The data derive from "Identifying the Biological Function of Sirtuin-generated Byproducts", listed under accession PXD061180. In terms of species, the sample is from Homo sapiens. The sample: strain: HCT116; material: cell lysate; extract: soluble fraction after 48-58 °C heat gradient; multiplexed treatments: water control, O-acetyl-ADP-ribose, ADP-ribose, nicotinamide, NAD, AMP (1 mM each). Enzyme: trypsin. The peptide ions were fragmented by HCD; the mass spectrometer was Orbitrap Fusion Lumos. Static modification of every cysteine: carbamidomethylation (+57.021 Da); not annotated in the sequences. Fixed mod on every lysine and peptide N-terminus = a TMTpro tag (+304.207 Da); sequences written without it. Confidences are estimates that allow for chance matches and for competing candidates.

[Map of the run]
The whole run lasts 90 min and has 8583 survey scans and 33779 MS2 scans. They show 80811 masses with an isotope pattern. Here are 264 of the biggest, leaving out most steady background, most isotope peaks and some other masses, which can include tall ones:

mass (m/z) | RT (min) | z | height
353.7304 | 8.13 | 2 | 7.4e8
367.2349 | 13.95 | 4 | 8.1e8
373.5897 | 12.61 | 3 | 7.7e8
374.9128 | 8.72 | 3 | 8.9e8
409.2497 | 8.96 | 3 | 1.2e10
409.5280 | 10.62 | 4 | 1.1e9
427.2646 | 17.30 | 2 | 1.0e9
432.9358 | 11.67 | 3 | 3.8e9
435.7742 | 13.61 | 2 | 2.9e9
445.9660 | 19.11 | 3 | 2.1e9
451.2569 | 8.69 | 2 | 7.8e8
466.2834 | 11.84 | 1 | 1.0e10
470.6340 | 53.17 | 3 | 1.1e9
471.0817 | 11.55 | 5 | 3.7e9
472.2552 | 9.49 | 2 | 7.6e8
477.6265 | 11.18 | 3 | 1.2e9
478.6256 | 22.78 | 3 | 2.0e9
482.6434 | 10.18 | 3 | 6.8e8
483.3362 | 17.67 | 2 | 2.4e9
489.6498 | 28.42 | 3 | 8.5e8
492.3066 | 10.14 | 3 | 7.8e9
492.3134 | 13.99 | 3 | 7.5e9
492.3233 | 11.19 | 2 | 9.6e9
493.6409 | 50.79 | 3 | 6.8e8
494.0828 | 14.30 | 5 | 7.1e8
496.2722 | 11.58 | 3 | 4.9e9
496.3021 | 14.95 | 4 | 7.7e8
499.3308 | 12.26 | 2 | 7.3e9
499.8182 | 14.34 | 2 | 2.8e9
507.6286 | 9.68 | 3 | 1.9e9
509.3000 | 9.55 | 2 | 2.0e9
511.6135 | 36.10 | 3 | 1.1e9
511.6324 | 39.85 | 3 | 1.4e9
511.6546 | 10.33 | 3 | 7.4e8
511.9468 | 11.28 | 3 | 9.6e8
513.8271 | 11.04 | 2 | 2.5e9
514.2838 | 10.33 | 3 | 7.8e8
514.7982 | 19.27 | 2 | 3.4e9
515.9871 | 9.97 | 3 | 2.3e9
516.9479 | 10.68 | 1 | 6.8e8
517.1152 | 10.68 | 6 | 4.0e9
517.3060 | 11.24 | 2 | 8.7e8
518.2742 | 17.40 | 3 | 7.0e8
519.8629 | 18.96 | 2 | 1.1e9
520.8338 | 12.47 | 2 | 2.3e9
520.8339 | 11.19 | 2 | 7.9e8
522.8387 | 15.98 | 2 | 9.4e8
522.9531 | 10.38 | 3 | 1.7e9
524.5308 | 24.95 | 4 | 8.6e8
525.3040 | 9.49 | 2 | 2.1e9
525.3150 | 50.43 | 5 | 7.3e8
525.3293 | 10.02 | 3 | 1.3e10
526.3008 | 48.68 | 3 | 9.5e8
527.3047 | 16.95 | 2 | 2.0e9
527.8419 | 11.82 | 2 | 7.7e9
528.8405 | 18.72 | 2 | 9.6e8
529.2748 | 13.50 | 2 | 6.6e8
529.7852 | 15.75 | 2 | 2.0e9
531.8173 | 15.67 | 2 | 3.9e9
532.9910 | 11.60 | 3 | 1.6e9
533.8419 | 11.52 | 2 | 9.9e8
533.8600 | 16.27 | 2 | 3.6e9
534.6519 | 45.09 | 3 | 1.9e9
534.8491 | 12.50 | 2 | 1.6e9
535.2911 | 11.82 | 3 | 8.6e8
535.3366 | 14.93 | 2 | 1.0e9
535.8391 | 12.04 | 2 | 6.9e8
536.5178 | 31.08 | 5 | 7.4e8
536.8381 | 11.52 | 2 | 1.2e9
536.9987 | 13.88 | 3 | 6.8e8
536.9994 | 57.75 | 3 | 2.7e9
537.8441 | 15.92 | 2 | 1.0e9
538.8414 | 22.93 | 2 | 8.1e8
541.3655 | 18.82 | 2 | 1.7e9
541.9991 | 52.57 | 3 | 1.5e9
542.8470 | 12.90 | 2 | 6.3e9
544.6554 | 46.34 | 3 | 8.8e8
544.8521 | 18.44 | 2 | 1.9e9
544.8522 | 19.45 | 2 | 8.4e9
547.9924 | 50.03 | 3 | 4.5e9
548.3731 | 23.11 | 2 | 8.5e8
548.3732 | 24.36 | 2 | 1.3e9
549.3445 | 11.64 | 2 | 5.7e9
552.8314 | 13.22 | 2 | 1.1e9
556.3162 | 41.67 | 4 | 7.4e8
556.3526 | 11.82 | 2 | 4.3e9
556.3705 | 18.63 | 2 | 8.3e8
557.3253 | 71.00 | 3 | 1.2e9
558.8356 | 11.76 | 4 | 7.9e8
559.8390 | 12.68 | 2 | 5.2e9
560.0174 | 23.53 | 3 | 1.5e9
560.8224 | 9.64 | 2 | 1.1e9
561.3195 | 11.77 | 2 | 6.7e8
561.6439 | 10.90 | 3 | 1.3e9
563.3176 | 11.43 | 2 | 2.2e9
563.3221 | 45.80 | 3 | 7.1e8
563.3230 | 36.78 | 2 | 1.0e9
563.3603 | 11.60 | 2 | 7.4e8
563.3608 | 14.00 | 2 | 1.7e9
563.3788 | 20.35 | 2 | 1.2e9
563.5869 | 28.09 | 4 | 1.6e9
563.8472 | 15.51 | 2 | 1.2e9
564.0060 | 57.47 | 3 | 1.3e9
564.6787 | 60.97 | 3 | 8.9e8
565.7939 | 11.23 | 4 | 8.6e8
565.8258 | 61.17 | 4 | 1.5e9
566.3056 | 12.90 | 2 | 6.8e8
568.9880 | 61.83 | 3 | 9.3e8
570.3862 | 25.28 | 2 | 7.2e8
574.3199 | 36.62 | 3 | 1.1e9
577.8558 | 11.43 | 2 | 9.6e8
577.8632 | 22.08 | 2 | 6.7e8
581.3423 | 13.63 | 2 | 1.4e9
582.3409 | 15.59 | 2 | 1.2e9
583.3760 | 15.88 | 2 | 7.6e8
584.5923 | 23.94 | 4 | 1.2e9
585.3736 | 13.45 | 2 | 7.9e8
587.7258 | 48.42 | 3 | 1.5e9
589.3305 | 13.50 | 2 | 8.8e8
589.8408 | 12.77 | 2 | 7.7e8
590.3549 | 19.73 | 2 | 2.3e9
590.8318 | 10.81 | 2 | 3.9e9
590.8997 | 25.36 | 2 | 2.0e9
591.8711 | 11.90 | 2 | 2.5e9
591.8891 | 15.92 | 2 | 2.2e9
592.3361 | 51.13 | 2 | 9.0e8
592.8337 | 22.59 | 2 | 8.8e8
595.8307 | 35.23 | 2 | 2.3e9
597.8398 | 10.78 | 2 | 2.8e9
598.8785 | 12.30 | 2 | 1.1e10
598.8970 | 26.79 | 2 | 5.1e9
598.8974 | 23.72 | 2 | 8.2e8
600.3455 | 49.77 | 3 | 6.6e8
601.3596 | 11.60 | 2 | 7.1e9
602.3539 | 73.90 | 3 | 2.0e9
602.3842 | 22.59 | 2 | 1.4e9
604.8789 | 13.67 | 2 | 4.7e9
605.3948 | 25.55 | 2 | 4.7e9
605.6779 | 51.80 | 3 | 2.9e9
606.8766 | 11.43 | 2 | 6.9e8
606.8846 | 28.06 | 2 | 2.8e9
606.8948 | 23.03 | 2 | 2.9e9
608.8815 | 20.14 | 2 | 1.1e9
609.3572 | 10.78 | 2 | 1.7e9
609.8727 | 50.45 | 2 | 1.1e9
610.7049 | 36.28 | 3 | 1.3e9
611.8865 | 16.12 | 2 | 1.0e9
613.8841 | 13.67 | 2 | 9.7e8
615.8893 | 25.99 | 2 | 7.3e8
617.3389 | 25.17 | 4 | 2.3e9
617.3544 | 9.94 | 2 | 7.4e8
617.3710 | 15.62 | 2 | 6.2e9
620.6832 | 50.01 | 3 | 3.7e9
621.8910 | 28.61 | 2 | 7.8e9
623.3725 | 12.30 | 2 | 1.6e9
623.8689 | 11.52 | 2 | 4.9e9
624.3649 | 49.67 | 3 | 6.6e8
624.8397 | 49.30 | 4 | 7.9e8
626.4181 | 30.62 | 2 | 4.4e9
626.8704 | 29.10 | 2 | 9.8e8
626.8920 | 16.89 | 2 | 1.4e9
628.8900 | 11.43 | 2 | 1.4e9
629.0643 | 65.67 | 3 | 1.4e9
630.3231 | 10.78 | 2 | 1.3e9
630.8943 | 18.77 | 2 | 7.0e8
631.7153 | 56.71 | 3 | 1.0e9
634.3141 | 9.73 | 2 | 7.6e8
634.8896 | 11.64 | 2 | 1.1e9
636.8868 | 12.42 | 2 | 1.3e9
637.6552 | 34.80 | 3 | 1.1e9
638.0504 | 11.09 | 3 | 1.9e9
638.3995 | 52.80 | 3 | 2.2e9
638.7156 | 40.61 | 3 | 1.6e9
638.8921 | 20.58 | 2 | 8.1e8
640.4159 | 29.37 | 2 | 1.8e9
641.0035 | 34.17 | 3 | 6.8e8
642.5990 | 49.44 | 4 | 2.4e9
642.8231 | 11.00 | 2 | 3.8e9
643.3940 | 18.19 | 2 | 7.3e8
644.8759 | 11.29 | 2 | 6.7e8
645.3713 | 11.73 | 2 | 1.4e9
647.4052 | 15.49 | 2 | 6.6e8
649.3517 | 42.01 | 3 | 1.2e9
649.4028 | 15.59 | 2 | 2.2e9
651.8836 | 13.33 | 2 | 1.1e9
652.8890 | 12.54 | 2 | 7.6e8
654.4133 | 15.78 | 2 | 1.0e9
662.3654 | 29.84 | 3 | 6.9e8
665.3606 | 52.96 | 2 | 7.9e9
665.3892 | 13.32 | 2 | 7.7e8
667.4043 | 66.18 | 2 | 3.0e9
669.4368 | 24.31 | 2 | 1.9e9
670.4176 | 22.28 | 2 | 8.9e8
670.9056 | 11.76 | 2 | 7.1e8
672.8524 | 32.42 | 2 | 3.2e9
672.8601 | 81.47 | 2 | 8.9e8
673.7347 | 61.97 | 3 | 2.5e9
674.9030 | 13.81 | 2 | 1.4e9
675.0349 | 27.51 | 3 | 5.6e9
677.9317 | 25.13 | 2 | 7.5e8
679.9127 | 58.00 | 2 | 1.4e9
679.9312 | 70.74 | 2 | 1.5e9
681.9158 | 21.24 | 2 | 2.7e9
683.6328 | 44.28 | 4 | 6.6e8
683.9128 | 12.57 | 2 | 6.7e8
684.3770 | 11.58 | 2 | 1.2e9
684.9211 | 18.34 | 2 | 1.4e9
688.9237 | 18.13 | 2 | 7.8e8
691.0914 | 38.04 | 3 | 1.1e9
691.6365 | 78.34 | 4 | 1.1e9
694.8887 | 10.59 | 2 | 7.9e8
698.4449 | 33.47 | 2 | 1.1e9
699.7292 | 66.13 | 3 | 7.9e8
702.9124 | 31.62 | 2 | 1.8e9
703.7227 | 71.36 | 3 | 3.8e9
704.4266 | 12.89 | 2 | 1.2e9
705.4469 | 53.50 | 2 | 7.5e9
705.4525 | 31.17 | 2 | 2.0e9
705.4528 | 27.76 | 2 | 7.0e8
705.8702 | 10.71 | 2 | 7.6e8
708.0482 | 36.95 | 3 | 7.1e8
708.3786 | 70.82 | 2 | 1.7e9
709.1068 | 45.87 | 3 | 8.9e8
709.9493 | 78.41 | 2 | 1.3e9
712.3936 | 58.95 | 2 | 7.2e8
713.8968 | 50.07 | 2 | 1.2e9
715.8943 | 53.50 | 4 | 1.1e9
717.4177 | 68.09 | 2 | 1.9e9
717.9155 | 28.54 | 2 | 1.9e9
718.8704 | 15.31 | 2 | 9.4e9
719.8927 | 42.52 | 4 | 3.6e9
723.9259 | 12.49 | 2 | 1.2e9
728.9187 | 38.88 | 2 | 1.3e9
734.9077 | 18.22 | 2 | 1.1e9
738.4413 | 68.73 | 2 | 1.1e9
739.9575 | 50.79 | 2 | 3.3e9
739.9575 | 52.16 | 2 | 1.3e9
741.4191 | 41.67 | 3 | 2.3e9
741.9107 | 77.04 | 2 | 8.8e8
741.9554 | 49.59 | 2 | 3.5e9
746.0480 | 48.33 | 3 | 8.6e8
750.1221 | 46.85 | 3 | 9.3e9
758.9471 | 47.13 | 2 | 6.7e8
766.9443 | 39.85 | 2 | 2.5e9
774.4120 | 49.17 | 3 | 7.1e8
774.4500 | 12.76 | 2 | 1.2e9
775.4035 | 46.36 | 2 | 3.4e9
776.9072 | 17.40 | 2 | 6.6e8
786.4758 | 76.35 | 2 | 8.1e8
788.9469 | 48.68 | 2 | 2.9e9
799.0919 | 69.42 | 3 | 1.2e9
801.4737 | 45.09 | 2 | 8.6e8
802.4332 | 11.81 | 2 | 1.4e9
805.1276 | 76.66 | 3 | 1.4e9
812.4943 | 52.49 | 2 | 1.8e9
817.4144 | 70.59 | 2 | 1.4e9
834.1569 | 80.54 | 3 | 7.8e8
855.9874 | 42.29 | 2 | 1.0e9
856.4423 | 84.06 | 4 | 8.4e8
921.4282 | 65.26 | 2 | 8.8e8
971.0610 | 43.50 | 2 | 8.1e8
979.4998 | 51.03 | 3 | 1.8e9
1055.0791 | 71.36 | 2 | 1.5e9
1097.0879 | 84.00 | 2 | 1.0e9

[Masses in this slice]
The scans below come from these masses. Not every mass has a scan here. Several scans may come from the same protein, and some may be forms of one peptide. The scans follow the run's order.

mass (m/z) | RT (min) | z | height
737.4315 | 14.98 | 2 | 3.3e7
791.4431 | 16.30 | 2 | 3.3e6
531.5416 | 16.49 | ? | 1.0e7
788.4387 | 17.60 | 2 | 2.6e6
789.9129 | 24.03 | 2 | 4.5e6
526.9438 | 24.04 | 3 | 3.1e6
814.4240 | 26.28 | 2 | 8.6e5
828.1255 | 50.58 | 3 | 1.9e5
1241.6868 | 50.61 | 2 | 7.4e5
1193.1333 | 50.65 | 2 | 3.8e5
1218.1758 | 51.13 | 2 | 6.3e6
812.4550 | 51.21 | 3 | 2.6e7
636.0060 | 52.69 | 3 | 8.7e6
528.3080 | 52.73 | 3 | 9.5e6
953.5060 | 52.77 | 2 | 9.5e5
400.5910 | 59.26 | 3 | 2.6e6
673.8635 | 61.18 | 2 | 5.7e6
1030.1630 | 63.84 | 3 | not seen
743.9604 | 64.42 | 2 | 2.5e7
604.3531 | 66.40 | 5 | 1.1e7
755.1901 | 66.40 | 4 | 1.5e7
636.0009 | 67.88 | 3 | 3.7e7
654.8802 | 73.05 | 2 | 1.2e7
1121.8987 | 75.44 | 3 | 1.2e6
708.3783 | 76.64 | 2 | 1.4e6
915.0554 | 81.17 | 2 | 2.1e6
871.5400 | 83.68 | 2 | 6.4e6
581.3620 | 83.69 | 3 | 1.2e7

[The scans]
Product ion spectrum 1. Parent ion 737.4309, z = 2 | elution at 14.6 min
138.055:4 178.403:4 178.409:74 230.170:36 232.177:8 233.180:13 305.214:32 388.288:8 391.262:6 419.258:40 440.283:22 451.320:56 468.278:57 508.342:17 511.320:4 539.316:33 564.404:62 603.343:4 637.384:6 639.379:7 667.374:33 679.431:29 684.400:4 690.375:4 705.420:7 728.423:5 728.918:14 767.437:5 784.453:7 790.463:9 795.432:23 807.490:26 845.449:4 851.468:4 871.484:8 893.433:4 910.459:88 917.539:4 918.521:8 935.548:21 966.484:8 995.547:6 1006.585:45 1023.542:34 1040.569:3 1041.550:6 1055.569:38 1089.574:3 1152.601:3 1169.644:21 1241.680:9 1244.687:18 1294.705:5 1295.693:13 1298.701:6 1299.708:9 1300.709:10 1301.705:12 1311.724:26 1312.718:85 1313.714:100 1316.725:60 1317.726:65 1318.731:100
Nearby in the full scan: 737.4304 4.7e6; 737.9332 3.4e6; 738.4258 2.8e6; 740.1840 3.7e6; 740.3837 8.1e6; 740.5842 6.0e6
Fragment assignments:
ion	m/z
y1	451.320
y2	564.404
y3	679.431
y4	807.490
y5	935.548
y6	1006.585
b1	468.278
b2	539.316
b3	667.374
b4	795.432
b5	910.459
b6	1023.542
y4-NH3	790.463
y5-H2O	917.539
y5-NH3	918.521
b5-NH3	893.433
a1	440.283
a2	511.320
a3	639.379
a4	767.437
a6	995.547
precursor-H2O++	728.423
precursor-NH3++	728.918
intact tag	305.214
Peptide: YAQQDLK, firm
Source protein: Tetraspanin-4 (TSPAN4, O14817)

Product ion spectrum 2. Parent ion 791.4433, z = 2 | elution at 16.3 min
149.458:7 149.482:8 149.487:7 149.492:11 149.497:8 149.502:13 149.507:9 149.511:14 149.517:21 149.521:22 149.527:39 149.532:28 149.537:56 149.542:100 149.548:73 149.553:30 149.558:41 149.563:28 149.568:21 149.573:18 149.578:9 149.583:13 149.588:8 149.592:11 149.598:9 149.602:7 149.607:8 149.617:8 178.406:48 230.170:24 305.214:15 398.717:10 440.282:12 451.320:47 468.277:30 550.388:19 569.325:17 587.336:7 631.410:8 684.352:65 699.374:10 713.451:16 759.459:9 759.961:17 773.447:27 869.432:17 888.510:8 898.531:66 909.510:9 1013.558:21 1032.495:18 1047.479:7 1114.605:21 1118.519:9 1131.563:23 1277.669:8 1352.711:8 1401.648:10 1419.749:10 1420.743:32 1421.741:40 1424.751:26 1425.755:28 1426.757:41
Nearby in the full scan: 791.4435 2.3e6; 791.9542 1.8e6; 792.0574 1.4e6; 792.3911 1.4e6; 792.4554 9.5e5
Fragment assignments:
ion	m/z
y1	451.320
y2	550.388
y3	713.451
y5	898.531
y6	1013.558
y7	1114.605
b1	468.277
b2	569.325
b3	684.352
b5	869.432
b6	1032.495
b7	1131.563
a1	440.282
intact tag	305.214
Peptide: YTN[Deamidated]GQYVK, firm
Source protein: FK506-binding protein 15 (FKBP15, Q5T1M5)

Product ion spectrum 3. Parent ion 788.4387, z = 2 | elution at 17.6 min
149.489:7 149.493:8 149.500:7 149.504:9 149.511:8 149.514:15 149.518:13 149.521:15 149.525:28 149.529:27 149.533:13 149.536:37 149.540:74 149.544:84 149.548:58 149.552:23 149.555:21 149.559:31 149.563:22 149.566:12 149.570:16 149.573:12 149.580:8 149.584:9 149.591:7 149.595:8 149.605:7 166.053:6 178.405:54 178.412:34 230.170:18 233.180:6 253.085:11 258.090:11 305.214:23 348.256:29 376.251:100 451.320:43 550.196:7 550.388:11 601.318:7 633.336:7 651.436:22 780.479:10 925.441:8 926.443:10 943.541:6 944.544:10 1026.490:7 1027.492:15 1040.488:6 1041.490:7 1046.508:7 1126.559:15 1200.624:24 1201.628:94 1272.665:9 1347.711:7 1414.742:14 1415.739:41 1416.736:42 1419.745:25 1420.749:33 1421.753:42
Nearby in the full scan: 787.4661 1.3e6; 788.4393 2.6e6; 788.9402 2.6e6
Fragment assignments:
ion	m/z
y1	451.320
y2	550.388
y3	651.436
y4	780.479
y5	943.541
y7	1200.624
b1	376.251
b3	633.336
b5	925.441
b6	1026.490
a1	348.256
intact tag	305.214
Peptide: APCYETVK, firm
Source protein: Tetraspanin-4 (TSPAN4, O14817)

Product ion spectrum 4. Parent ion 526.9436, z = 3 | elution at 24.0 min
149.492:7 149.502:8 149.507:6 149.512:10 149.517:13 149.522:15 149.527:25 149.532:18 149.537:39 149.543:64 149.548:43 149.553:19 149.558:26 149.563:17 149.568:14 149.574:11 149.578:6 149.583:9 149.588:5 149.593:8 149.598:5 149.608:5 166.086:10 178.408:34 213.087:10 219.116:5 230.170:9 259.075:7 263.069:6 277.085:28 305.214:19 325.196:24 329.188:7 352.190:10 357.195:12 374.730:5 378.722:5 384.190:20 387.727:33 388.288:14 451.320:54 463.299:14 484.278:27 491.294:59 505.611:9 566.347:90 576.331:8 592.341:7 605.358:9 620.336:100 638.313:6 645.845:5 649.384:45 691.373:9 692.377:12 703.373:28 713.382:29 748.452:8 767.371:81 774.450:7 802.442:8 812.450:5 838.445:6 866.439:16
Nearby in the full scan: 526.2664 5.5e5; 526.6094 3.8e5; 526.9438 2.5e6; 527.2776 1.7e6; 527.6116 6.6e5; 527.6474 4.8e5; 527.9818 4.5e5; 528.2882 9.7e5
Fragment assignments:
ion	m/z
y1	451.320
y2	566.347
y3	713.382
y3++	357.195
y4	812.450
b1	491.294
b2	620.336
b3	767.371
b4	866.439
y3-CH4SO	649.384
y3-CH4SO++	325.196
y4-CH4SO	748.452
b3-CH4SO	703.373
b4-CH4SO	802.442
a1	463.299
a2	592.341
a4	838.445
precursor-CH4SO+++	505.611
intact tag	305.214
Peptide: WEM[Oxidation]VM[Oxidation]DK, firm
Source protein: StAR-related lipid transfer protein 7, mitochondrial (STARD7, Q9NQZ5)

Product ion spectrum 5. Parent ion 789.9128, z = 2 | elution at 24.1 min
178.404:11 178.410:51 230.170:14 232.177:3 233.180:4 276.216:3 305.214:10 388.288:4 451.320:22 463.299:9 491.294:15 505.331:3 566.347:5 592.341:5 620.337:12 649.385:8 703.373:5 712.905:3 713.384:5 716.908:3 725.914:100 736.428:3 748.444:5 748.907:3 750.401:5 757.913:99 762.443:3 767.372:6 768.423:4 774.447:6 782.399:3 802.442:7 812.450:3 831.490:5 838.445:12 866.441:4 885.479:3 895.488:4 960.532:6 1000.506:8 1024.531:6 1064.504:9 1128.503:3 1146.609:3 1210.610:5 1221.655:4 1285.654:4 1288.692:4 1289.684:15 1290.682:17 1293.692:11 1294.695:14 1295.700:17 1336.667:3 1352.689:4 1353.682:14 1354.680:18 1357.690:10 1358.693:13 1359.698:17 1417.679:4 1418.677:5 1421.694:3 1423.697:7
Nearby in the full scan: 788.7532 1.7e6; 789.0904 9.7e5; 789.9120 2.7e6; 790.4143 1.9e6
Same neutral mass as scan 4, at another charge and at about the same time. The peaks in common include scan 4's b1, b2, b3, b4, y1, y2, y3 and y4.
Fragment assignments:
ion	m/z
y1	451.320
y2	566.347
y3	713.384
y4	812.450
b1	491.294
b2	620.337
b3	767.372
b4	866.441
b6	1128.503
y3-CH4SO	649.385
y5-CH4SO	895.488
y6-CH4SO	1024.531
b3-CH4SO	703.373
b4-CH4SO	802.442
b6-CH4SO	1064.504
a1	463.299
a2	592.341
a4	838.445
precursor-CH4SO++	757.913
intact tag	305.214
Peptide: WEM[Oxidation]VM[Oxidation]DK, good
Source protein: StAR-related lipid transfer protein 7, mitochondrial (STARD7, Q9NQZ5)

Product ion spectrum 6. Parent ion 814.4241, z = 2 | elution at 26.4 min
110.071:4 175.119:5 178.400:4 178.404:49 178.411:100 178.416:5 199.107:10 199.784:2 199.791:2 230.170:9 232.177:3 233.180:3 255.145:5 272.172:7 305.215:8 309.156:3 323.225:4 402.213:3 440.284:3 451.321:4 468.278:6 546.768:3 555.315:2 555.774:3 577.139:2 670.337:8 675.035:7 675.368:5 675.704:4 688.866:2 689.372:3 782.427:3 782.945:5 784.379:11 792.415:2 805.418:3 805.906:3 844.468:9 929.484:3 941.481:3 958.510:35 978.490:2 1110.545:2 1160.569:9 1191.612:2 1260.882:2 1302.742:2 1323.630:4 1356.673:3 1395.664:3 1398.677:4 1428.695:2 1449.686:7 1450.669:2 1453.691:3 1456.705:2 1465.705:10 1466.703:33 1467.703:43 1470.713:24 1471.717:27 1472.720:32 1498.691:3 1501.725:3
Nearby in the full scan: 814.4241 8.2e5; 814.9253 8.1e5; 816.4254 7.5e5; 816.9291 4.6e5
Fragment assignments:
ion	m/z
y1	175.119
y2	272.172
y7	844.468
y8	958.510
y10	1160.569
b1	468.278
b2	555.315
b3	670.337
b4	784.379
b7	1110.545
b9	1356.673
y2-NH3	255.145
y3-NH3	402.213
y8-NH3	941.481
a1	440.284
precursor-H2O++	805.418
precursor-NH3++	805.906
intact tag	305.215
Peptide: YSDNPQTVFPR, firm
Source protein: StAR-related lipid transfer protein 7, mitochondrial (STARD7, Q9NQZ5)

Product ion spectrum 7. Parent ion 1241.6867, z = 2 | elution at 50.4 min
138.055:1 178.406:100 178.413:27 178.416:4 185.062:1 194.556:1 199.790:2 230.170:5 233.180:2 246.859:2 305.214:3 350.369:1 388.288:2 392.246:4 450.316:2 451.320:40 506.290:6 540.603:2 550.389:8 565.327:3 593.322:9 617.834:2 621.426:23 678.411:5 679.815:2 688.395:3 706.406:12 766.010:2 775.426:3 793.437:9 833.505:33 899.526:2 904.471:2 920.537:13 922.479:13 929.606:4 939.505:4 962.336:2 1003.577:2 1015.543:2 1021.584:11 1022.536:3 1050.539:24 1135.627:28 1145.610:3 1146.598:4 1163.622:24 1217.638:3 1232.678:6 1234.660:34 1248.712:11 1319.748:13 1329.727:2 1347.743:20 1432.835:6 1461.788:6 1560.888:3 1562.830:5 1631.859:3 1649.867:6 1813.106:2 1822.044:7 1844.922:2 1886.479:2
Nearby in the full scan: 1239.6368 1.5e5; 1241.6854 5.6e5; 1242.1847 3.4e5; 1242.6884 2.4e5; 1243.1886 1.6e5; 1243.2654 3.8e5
Fragment assignments:
ion	m/z
y1	451.320
y2	550.389
y3	621.426
y5	833.505
y6	920.537
y7	1021.584
y8	1135.627
y9	1248.712
y10	1319.748
y11	1432.835
y12	1560.888
b1	392.246
b2	506.290
b3	593.322
b4	706.406
b5	793.437
b6	922.479
b7	1050.539
b8	1163.622
b9	1234.660
b10	1347.743
b11	1461.788
b12	1562.830
b13	1649.867
y7-H2O	1003.577
b4-H2O	688.395
b5-H2O	775.426
b6-H2O	904.471
b8-H2O	1145.610
b8-NH3	1146.598
b9-NH3	1217.638
b10-H2O	1329.727
b13-H2O	1631.859
b15-NH3	1844.922
a3	565.327
a4	678.411
precursor-H2O++	1232.678
intact tag	305.214
Peptide: SNSLSEQLAINTSPDAVK, firm
Source protein: FK506-binding protein 15 (FKBP15, Q5T1M5)

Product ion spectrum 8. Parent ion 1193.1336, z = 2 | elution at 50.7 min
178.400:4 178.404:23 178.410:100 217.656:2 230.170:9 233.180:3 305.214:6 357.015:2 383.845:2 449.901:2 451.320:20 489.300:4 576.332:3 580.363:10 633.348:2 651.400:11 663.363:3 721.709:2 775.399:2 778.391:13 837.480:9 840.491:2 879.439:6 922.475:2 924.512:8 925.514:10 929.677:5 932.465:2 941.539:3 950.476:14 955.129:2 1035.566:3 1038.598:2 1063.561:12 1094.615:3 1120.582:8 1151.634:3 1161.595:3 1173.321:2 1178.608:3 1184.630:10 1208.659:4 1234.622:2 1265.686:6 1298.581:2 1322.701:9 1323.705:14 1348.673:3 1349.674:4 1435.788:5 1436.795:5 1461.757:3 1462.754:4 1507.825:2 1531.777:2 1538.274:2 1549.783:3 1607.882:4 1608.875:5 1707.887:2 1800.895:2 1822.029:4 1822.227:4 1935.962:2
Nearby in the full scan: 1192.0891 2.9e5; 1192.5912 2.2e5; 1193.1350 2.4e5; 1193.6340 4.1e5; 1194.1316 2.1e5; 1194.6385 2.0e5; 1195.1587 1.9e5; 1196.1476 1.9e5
Fragment assignments:
ion	m/z
y1	451.320
y2	580.363
y3	651.400
y4	837.480
y5	924.512
y7	1094.615
y8	1151.634
y9	1208.659
y10	1265.686
y10++	633.348
y11	1322.701
y12	1435.788
y14	1607.882
b2	489.300
b3	576.332
b4	663.363
b5	778.391
b6	879.439
b7	950.476
b8	1063.561
b9	1120.582
b11	1234.622
b13	1348.673
b14	1461.757
b7-H2O	932.465
a8	1035.566
intact tag	305.214
b13 M+1	1349.674
y12 M+1	1436.795
b14 M+1	1462.754
y14 M+1	1608.875
Peptide: PSSSDTALGGGGGLSWAEK, firm
Source protein: Cyclin-dependent kinase 13 (CDK13, Q14004)

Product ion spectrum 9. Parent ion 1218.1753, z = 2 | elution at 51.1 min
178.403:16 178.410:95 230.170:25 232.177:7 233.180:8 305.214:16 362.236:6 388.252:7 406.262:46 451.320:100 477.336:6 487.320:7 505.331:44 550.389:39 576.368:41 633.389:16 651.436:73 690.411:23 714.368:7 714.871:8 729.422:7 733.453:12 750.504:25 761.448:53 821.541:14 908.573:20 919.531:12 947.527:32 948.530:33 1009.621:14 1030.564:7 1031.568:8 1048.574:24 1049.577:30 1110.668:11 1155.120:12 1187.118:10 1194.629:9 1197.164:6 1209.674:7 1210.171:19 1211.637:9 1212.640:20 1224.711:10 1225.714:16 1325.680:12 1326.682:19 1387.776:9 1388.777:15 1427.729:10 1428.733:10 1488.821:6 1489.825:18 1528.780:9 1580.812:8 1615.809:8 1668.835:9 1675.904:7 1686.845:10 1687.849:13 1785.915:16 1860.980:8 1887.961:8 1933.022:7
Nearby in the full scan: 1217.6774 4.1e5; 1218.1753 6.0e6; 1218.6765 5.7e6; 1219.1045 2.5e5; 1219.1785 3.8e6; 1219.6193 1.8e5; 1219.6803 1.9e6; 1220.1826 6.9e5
Fragment assignments:
ion	m/z
y1	451.320
y2	550.389
y3	651.436
y4	750.504
y5	821.541
y6	908.573
y7	1009.621
y8	1110.668
y9	1224.711
y10	1387.776
y11	1488.821
b1	406.262
b2	505.331
b3	576.368
b4	633.389
b5	690.411
b6	761.448
b7	947.527
b8	1048.574
b9	1211.637
b10	1325.680
b2-H2O	487.320
b8-H2O	1030.564
a2	477.336
a6	733.453
a7	919.531
intact tag	305.214
b7 M+1	948.530
b8-H2O M+1	1031.568
b8 M+1	1049.577
b10 M+1	1326.682
y10 M+1	1388.777
Peptide: TVAGGAWTYNTTSAVTVK, firm
Source protein: Large ribosomal subunit protein eL43 (RPL37A, P61513)

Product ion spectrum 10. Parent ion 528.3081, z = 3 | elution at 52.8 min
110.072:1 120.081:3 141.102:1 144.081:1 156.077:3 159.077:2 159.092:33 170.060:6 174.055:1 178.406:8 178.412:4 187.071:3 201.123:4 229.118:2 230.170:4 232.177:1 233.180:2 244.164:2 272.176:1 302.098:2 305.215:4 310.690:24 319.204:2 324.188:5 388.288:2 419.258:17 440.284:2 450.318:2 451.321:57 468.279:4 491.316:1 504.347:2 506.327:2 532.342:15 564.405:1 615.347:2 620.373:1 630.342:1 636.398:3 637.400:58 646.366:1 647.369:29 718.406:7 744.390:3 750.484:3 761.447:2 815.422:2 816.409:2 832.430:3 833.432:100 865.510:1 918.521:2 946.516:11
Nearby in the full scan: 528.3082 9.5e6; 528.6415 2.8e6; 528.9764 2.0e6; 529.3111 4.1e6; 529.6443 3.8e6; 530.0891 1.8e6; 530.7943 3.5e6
Fragment assignments:
ion	m/z
y1	451.321
y2	637.400
y2++	319.204
y3	750.484
y4	865.510
b1	419.258
b2	532.342
b3	647.369
b4	718.406
b5	833.432
b6	946.516
y2-NH3	620.373
y2-NH3++	310.690
b3-NH3	630.342
b5-H2O	815.422
b5-NH3	816.409
a2	504.347
a6	918.521
DA-CO internal	159.077
DA internal	187.071
LD-CO internal	201.123
LD internal	229.118
DAD internal	302.098
imm. W	159.092
intact tag	305.215
Peptide: NLDADIWK, firm
Source protein: E3 ubiquitin-protein ligase UBR4 (UBR4, Q5T4S7)

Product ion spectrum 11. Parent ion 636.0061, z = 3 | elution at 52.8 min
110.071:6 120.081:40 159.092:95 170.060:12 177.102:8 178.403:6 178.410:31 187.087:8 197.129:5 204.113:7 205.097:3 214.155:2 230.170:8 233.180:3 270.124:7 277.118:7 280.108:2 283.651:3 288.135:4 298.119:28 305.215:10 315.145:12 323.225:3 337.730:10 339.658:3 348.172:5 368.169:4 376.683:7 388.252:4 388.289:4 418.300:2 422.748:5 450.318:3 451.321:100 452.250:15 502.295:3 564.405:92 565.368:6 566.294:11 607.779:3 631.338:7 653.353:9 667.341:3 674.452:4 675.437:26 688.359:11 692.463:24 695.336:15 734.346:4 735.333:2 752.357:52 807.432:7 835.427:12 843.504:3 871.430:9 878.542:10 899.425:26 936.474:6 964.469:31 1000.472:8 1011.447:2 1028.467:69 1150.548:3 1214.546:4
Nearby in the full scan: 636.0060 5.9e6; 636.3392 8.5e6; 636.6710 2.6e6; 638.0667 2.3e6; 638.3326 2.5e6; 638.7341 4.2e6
Fragment assignments:
ion	m/z
y1	451.321
y2	564.405
y3	692.463
y4	878.542
b1	452.250
b2	566.294
b3	695.336
b4	752.357
b5	899.425
b6	1028.467
b7	1214.546
y3-H2O	674.452
y3-NH3	675.437
b2-CH4SO	502.295
b3-CH4SO	631.338
b4-CH4SO	688.359
b4-H2O	734.346
b4-NH3	735.333
b5-CH4SO	835.427
b6-CH4SO	964.469
b6-NH3	1011.447
b7-CH4SO	1150.548
a3	667.341
a5	871.430
a6	1000.472
GF-CO internal	177.102
GF internal	205.097
FE internal	277.118
WQ internal	315.145
imm. F	120.081
imm. W	159.092
intact tag	305.215
Peptide: M[Oxidation]NEGFEWQLK, firm
Source protein: Dual specificity protein phosphatase 12 (DUSP12, Q9UNI6)

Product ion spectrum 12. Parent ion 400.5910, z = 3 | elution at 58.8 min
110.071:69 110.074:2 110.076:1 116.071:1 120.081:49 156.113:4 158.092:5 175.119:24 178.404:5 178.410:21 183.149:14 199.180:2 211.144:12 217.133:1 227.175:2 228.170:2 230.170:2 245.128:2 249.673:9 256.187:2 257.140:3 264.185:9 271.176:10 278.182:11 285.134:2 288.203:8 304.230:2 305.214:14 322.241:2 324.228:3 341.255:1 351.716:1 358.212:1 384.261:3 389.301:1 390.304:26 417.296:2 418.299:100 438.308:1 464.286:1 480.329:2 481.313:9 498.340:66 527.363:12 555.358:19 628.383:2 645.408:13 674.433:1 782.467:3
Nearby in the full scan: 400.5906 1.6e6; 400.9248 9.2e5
Fragment assignments:
ion	m/z
y1	175.119
y2	288.203
y4	498.340
y4++	249.673
y5	645.408
y6	782.467
b1	418.299
b2	555.358
b2++	278.182
b3++	351.716
y1-NH3	158.092
y2-NH3	271.176
y3-NH3	384.261
y4-H2O	480.329
y4-NH3	481.313
y5-NH3	628.383
a1	390.304
a2	527.363
a3	674.433
PL-CO internal	183.149
LL-CO internal	199.180
PL internal	211.144
FP-CO internal	217.133
LL internal	227.175
FP internal	245.128
HF-CO internal	257.140
HF internal	285.134
PLL internal	324.228
FPL internal	358.212
imm. H	110.071
imm. F	120.081
intact tag	305.214
Peptide: LHFPLLR, good
Source protein: Ankyrin repeat and SOCS box protein 6 (ASB6, Q9NWX5)

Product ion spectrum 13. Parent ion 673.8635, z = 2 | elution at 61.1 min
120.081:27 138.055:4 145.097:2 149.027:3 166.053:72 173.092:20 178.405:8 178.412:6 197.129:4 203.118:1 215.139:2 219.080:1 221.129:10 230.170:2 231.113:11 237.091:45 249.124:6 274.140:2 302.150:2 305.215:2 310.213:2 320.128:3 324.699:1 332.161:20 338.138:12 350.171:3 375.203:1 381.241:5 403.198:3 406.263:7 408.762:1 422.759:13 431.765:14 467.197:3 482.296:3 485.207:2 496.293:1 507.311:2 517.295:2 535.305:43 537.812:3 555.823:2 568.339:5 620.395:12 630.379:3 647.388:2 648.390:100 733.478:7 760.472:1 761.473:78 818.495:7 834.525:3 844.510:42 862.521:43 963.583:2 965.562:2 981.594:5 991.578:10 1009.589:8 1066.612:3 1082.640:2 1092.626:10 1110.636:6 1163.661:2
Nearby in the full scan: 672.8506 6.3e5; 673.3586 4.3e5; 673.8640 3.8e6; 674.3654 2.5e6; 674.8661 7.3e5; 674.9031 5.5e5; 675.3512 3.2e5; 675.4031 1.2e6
Fragment assignments:
ion	m/z
y1	166.053
y2	237.091
y3	338.138
y4	485.207
b1	406.263
b2	535.305
b3	648.390
b4	761.473
b5	862.521
b6	1009.589
b7	1110.636
y2-CH4SO	173.092
y2-H2O	219.080
y3-CH4SO	274.140
y3-H2O	320.128
y4-H2O	467.197
b2-H2O	517.295
b3-H2O	630.379
b5-H2O	844.510
b6-H2O	991.578
b7-H2O	1092.626
b8-H2O	1163.661
a2	507.311
a3	620.395
a4	733.478
a5	834.525
a6	981.594
a7	1082.640
IT-H2O internal	197.129
IT internal	215.139
TF-CO internal	221.129
TF-H2O internal	231.113
TF internal	249.124
TFT-H2O internal	332.161
TFT internal	350.171
imm. F	120.081
intact tag	305.215
Peptide: TEIITFTAM[Oxidation], firm
Source protein: E3 ubiquitin-protein ligase UBR4 (UBR4, Q5T4S7)

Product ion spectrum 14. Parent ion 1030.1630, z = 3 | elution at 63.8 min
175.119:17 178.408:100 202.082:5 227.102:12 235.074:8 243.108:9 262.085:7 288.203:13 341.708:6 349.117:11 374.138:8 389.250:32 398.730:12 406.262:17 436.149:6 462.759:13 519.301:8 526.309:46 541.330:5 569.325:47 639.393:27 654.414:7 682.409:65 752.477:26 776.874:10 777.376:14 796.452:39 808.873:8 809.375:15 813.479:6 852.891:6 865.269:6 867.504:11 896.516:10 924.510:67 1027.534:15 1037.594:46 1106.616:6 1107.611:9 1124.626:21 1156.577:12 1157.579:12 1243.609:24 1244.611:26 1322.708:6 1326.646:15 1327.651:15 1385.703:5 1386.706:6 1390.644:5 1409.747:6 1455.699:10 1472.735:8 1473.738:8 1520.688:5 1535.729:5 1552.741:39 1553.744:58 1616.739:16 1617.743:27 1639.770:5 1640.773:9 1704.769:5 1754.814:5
Fragment assignments:
ion	m/z
y1	175.119
y2	288.203
y3	389.250
y4	526.309
y5	639.393
y6	752.477
y7	867.504
y8	1027.534
y9	1156.577
y10	1243.609
y11	1390.644
y13	1616.739
y13++	808.873
b1	406.262
b2	569.325
b3	682.409
b4	796.452
b5	924.510
b6	1037.594
b7	1124.626
b9	1385.703
b10	1472.735
y11-CH4SO	1326.646
y13-CH4SO	1552.741
y13-CH4SO++	776.874
y14-CH4SO	1639.770
b7-H2O	1106.616
b10-NH3	1455.699
a2	541.330
a3	654.414
a5	896.516
NS internal	202.082
PE internal	227.102
SM[Oxidation] internal	235.074
NQ internal	243.108
M[Oxidation]N internal	262.085
SM[Oxidation]N internal	349.117
PEM[Oxidation] internal	374.138
SM[Oxidation]NS internal	436.149
y13-CH4SO++ M+1	777.376
y13++ M+1	809.375
y9 M+1	1157.579
y10 M+1	1244.611
y11-CH4SO M+1	1327.651
b9 M+1	1386.706
b10 M+1	1473.738
y13-CH4SO M+1	1553.744
y13 M+1	1617.743
y14-CH4SO M+1	1640.773
Peptide: TYINQLSM[Oxidation]NSPEM[Oxidation]SECDILHTLR, firm
Source protein: E3 ubiquitin-protein ligase UBR4 (UBR4, Q5T4S7)

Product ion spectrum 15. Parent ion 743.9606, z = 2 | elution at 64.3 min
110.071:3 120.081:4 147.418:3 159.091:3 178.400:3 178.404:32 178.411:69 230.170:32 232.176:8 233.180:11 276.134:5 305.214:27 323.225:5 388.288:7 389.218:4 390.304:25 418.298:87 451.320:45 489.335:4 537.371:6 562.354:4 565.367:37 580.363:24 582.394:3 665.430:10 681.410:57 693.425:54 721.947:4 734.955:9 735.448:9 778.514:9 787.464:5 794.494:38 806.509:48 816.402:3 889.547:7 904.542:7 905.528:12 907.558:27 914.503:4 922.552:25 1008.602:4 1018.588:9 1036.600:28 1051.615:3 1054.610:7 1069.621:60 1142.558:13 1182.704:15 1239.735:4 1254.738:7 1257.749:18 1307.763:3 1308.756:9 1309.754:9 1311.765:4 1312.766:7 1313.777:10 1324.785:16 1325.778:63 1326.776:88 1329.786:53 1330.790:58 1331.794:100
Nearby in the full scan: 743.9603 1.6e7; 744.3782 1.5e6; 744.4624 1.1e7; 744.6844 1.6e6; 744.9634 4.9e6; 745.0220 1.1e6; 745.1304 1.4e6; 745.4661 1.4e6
Fragment assignments:
ion	m/z
y1	451.320
y2	580.363
y3	681.410
y4	794.494
y5	922.552
y6	1069.621
b1	418.298
b2	565.367
b3	693.425
b4	806.509
b5	907.558
b6	1036.600
y2-H2O	562.354
y5-H2O	904.542
y5-NH3	905.528
y6-H2O	1051.615
b5-H2O	889.547
b6-H2O	1018.588
a1	390.304
a2	537.371
a3	665.430
a4	778.514
a6	1008.602
precursor-H2O++	734.955
precursor-NH3++	735.448
FQ internal	276.134
FQL internal	389.218
imm. F	120.081
intact tag	305.214
Peptide: LFQLTEK, firm
Source protein: E3 ubiquitin-protein ligase UBR4 (UBR4, Q5T4S7)

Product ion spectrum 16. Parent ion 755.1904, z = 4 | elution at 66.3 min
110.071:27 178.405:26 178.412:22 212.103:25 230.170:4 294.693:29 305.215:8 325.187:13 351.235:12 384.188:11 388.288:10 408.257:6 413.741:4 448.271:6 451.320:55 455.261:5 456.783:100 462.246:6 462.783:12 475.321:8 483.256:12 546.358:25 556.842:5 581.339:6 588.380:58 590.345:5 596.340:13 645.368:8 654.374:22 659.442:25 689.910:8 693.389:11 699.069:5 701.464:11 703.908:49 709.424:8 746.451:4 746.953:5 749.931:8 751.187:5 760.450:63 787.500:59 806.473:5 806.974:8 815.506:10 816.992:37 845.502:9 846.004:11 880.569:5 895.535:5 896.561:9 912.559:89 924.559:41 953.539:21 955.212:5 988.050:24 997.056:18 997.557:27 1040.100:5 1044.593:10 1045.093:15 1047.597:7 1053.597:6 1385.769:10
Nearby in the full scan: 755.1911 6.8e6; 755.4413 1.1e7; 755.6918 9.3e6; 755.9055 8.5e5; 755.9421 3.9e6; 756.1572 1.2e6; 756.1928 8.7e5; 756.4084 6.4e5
Fragment assignments:
ion	m/z
y1	451.320
y2	588.380
y2++	294.693
y3	701.464
y3++	351.235
y4	815.506
y4++	408.257
y5	912.559
y5++	456.783
y7++	556.842
y10	1385.769
y10++	693.389
y11++	749.931
y12++	806.473
y17++	1047.597
b2	475.321
b3	546.358
b4	659.442
b5	787.500
b6	924.559
b6++	462.783
b9++	590.345
b10++	654.374
b11++	703.908
b12++	760.450
b13++	816.992
b14++	845.502
b16++	953.539
b17++	997.056
b18++	1053.597
y5-NH3	895.535
y5-NH3++	448.271
b9-H2O++	581.339
b10-H2O++	645.368
b17-H2O++	988.050
b18-H2O++	1044.593
b18-NH3++	1045.093
a6	896.561
PN internal	212.103
IPN internal	325.187
PGTQ internal	384.188
PNLH internal	462.246
PGTQV internal	483.256
PGTQVL internal	596.340
imm. H	110.071
intact tag	305.215
y12++ M+1	806.974
b14++ M+1	846.004
b17++ M+1	997.557
Peptide: GLAIQHPGTQVLIGTDSIPNLHK, firm
Source protein: E3 ubiquitin-protein ligase UBR4 (UBR4, Q5T4S7)

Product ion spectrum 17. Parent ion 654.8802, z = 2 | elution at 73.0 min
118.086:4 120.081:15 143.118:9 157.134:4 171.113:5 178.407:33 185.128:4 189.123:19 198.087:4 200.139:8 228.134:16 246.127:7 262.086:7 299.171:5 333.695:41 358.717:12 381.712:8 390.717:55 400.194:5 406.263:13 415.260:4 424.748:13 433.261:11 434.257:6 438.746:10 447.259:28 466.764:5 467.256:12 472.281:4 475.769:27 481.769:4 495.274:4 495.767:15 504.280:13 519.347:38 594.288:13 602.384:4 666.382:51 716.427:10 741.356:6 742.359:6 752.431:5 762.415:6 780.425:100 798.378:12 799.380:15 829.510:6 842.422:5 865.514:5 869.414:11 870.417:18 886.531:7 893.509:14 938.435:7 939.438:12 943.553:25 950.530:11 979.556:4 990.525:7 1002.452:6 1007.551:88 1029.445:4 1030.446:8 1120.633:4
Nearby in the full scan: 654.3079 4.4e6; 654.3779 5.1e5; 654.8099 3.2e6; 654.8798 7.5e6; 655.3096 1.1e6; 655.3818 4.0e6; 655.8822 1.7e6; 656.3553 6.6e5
Fragment assignments:
ion	m/z
y1	118.086
y2	189.123
b1	406.263
b2	519.347
b3	666.382
b4	780.425
b5	893.509
b6	950.530
b7	1007.551
b8	1120.633
y2-H2O	171.113
b3-CH4SO	602.384
b4-CH4SO	716.427
b4-H2O	762.415
b5-CH4SO	829.510
b6-CH4SO	886.531
b7-CH4SO	943.553
b7-NH3	990.525
a4	752.431
a5	865.514
a7	979.556
LGG internal	228.134
GGLA internal	299.171
Peptide: TLM[Oxidation]NLGGLAV, firm
Source protein: Transgelin-2 (TAGLN2, P37802)

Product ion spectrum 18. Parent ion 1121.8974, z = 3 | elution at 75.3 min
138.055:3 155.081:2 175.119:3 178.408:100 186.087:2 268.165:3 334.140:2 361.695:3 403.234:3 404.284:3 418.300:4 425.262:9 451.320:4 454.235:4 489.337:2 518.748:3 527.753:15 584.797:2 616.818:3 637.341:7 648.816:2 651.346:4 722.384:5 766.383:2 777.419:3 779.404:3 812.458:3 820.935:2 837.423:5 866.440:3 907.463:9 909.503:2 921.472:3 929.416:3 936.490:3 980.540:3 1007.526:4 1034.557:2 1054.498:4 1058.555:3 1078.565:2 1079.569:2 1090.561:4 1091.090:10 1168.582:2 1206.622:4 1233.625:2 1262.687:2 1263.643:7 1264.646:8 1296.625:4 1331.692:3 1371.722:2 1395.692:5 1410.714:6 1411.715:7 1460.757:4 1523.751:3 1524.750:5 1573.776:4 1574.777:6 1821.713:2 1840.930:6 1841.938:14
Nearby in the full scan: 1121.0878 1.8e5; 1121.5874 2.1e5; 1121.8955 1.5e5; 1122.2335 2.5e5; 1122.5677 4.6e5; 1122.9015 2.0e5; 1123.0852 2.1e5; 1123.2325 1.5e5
Fragment assignments:
ion	m/z
y1	175.119
y3	425.262
y5	637.341
y6	766.383
y7	837.423
y8	936.490
y9	1007.526
y10	1078.565
y12	1206.622
y13	1263.643
y14	1410.714
y15	1573.776
y18	1840.930
b1	404.284
b3	651.346
b4	722.384
b5	779.404
b6	907.463
b7	1054.498
b9	1296.625
b10	1395.692
b11	1523.751
b10-CH4SO	1331.692
GGA internal	186.087
PGL internal	268.165
y10 M+1	1079.569
y13 M+1	1264.646
y14 M+1	1411.715
b11 M+1	1524.750
y15 M+1	1574.777
Peptide: VSCAGQM[Oxidation]LEVQPGLYFGGAAAVAEPDHLR, firm
Source protein: Dual specificity protein phosphatase 12 (DUSP12, Q9UNI6)

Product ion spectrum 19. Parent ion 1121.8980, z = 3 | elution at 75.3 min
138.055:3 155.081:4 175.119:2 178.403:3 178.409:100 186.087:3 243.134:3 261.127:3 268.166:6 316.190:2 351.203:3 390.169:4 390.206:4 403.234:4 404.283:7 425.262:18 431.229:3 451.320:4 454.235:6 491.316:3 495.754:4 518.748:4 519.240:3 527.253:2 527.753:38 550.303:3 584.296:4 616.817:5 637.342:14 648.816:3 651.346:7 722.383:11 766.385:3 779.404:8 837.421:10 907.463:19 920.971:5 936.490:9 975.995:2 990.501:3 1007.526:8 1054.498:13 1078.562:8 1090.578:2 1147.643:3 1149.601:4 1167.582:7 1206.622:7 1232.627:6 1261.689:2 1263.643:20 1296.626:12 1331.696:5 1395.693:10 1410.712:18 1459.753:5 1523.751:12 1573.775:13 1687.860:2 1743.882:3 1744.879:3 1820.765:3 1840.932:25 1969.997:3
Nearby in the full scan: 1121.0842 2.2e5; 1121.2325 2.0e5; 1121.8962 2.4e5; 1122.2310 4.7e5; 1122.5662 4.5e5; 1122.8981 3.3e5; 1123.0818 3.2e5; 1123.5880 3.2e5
The same precursor as scan 18 and at about the same time. Recurring here: that scan's y8, y9, y10, y12, y13, y14, y15 and y18.
Fragment assignments:
ion	m/z
y1	175.119
y3	425.262
y5	637.342
y6	766.385
y7	837.421
y8	936.490
y9	1007.526
y10	1078.562
y11	1149.601
y12	1206.622
y13	1263.643
y14	1410.712
y15	1573.775
y17	1743.882
y18	1840.932
y18++	920.971
b1	404.283
b2	491.316
b3	651.346
b4	722.383
b5	779.404
b6	907.463
b7	1054.498
b8	1167.582
b9	1296.626
b10	1395.693
b11	1523.751
y9-NH3	990.501
y9-NH3++	495.754
y19-H2O++	975.995
b9-CH4SO	1232.627
b10-CH4SO	1331.696
b11-CH4SO	1459.753
PG internal	155.081
GQ internal	186.087
LE internal	243.134
M[Oxidation]L internal	261.127
PGL internal	268.166
M[Oxidation]LE internal	390.169
PGLY internal	431.229
y17 M+1	1744.879
Peptide: VSCAGQM[Oxidation]LEVQPGLYFGGAAAVAEPDHLR, firm
Source protein: Dual specificity protein phosphatase 12 (DUSP12, Q9UNI6)

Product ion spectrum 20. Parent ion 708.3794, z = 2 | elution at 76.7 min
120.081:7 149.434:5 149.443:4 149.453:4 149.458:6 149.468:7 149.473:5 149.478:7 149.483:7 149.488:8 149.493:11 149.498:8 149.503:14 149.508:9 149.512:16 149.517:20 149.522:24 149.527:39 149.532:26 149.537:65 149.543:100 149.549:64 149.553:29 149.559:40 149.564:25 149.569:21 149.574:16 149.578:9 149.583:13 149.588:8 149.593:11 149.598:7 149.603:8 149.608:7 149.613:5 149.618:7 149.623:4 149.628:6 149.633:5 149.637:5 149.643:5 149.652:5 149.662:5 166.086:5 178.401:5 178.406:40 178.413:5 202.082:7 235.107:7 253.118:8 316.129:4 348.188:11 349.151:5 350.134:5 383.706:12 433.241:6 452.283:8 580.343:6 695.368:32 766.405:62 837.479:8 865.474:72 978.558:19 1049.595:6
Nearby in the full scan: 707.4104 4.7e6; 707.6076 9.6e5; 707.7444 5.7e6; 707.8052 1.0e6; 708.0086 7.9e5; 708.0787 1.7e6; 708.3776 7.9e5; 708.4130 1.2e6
Fragment assignments:
ion	m/z
y1	166.086
y2	253.118
b1	452.283
b2	580.343
b3	695.368
b4	766.405
b5	865.474
b6	978.558
b7	1049.595
y2-H2O	235.107
y3-H2O	349.151
y3-NH3	350.134
a5	837.479
imm. F	120.081
Peptide: FQDAVLANSF, firm
Source protein: E3 ubiquitin-protein ligase UBR4 (UBR4, Q5T4S7)

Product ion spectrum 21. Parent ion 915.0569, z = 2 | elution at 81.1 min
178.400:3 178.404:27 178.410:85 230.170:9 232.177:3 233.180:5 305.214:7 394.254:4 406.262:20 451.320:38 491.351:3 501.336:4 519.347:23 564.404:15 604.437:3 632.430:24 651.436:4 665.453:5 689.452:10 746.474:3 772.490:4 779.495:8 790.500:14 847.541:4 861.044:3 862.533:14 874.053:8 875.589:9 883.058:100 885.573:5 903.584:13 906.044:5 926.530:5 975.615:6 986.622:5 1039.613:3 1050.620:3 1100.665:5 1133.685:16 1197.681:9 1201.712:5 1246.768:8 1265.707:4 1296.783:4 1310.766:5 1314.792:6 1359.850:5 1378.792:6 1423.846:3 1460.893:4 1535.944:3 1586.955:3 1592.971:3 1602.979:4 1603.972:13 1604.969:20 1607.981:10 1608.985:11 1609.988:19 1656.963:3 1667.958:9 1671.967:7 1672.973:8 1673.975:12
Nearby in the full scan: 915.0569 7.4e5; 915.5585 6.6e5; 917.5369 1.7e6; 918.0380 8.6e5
Fragment assignments:
ion	m/z
y1	451.320
y2	564.404
y3	665.453
y4	779.495
y5	926.530
y6	1039.613
y8	1197.681
y9	1310.766
y10	1423.846
b1	406.262
b2	519.347
b3	632.430
b4	689.452
b5	790.500
b6	903.584
b7	1050.620
b9	1265.707
b10	1378.792
y5-CH4SO	862.533
y6-CH4SO	975.615
y8-CH4SO	1133.685
y9-CH4SO	1246.768
y10-CH4SO	1359.850
b2-H2O	501.336
b5-H2O	772.490
b6-H2O	885.573
b7-CH4SO	986.622
b8-CH4SO	1100.665
b9-CH4SO	1201.712
b10-CH4SO	1314.792
a2	491.351
a3	604.437
a6	875.589
precursor-CH4SO++	883.058
precursor-H2O++	906.044
intact tag	305.214
Peptide: TILGTIM[Oxidation]NTIK, firm
Source protein: FK506-binding protein 15 (FKBP15, Q5T1M5)

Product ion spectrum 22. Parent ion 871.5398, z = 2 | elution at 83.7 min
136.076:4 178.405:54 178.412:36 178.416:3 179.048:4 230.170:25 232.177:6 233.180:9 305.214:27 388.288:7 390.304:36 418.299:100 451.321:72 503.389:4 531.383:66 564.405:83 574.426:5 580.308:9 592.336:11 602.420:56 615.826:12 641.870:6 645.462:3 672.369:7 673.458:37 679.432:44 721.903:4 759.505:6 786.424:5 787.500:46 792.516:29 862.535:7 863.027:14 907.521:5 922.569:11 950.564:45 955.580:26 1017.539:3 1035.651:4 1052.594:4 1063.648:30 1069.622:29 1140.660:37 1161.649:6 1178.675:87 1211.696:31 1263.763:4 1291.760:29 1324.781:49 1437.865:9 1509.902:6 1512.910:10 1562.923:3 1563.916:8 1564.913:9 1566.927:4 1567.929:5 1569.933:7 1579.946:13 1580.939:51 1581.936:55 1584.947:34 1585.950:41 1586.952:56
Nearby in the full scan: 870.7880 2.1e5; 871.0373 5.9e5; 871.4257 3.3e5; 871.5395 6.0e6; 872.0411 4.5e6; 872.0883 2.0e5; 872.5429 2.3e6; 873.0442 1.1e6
Fragment assignments:
ion	m/z
y1	451.321
y2	564.405
y3	679.432
y4	792.516
y5	955.580
y6	1069.622
y7	1140.660
y8	1211.696
y9	1324.781
b1	418.299
b2	531.383
b3	602.420
b4	673.458
b5	787.500
b6	950.564
b7	1063.648
b8	1178.675
b9	1291.760
y6-NH3	1052.594
b8-NH3	1161.649
a1	390.304
a2	503.389
a3	574.426
a4	645.462
a5	759.505
a6	922.569
a7	1035.651
a9	1263.763
precursor-H2O++	862.535
precursor-NH3++	863.027
imm. Y	136.076
intact tag	305.214
Peptide: ILAANYLDIK, firm
Source protein: S-phase kinase-associated protein 1 (SKP1, P63208)

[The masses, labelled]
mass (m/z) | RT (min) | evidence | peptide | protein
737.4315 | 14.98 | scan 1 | YAQQDLK | TSPAN4
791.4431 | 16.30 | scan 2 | YTN[Deamidated]GQYVK | FKBP15
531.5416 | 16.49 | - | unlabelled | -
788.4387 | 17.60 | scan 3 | APCYETVK | TSPAN4
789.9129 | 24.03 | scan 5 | WEM[Oxidation]VM[Oxidation]DK | STARD7
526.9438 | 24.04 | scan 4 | WEM[Oxidation]VM[Oxidation]DK | STARD7
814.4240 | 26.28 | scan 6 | YSDNPQTVFPR | STARD7
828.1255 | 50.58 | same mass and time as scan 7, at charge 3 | SNSLSEQLAINTSPDAVK | FKBP15
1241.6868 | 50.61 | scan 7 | SNSLSEQLAINTSPDAVK | FKBP15
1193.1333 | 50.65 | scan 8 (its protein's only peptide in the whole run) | PSSSDTALGGGGGLSWAEK | CDK13 (rests on one peptide)
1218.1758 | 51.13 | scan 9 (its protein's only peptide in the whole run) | TVAGGAWTYNTTSAVTVK | RPL37A (rests on one peptide)
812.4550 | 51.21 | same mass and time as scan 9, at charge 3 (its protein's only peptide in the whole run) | TVAGGAWTYNTTSAVTVK | RPL37A (rests on one peptide)
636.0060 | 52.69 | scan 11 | M[Oxidation]NEGFEWQLK | DUSP12
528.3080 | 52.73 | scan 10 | NLDADIWK | UBR4
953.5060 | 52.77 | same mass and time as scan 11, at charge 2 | M[Oxidation]NEGFEWQLK | DUSP12
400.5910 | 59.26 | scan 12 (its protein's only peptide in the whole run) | LHFPLLR | ASB6 (rests on one peptide)
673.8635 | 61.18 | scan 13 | TEIITFTAM[Oxidation] | UBR4
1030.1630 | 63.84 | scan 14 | TYINQLSM[Oxidation]NSPEM[Oxidation]SECDILHTLR | UBR4
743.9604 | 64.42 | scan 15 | LFQLTEK | UBR4
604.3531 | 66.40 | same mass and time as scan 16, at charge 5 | GLAIQHPGTQVLIGTDSIPNLHK | UBR4
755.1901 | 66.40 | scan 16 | GLAIQHPGTQVLIGTDSIPNLHK | UBR4
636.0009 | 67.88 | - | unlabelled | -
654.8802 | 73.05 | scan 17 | TLM[Oxidation]NLGGLAV | TAGLN2
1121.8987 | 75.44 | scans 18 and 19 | VSCAGQM[Oxidation]LEVQPGLYFGGAAAVAEPDHLR | DUSP12
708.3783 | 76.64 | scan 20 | FQDAVLANSF | UBR4
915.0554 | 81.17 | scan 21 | TILGTIM[Oxidation]NTIK | FKBP15
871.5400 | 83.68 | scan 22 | ILAANYLDIK | SKP1
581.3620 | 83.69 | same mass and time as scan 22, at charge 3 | ILAANYLDIK | SKP1

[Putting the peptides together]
- Scans 1 and 3: 2 peptides of Tetraspanin-4 (TSPAN4, O14817). These scans cover residues 114-120 and 188-195 of its 238 residues.
- Scans 2, 7 and 21: 3 peptides of FK506-binding protein 15 (FKBP15, Q5T1M5). These scans cover residues 85-92, 344-361 and 912-922 of its 1219 residues.
- Scans 4, 5 and 6: 2 peptides of StAR-related lipid transfer protein 7, mitochondrial (STARD7, Q9NQZ5). These scans cover residues 141-147 and 290-300 of its 370 residues.
- Scans 10, 13, 14, 15, 16 and 20: 6 peptides of E3 ubiquitin-protein ligase UBR4 (UBR4, Q5T4S7). These scans cover residues 146-154, 273-282, 1018-1040, 1434-1440, 4704-4711 and 4728-4750 of its 5183 residues.
- Scans 11, 18 and 19: 2 peptides of Dual specificity protein phosphatase 12 (DUSP12, Q9UNI6). These scans cover residues 21-49 and 154-163 of its 340 residues.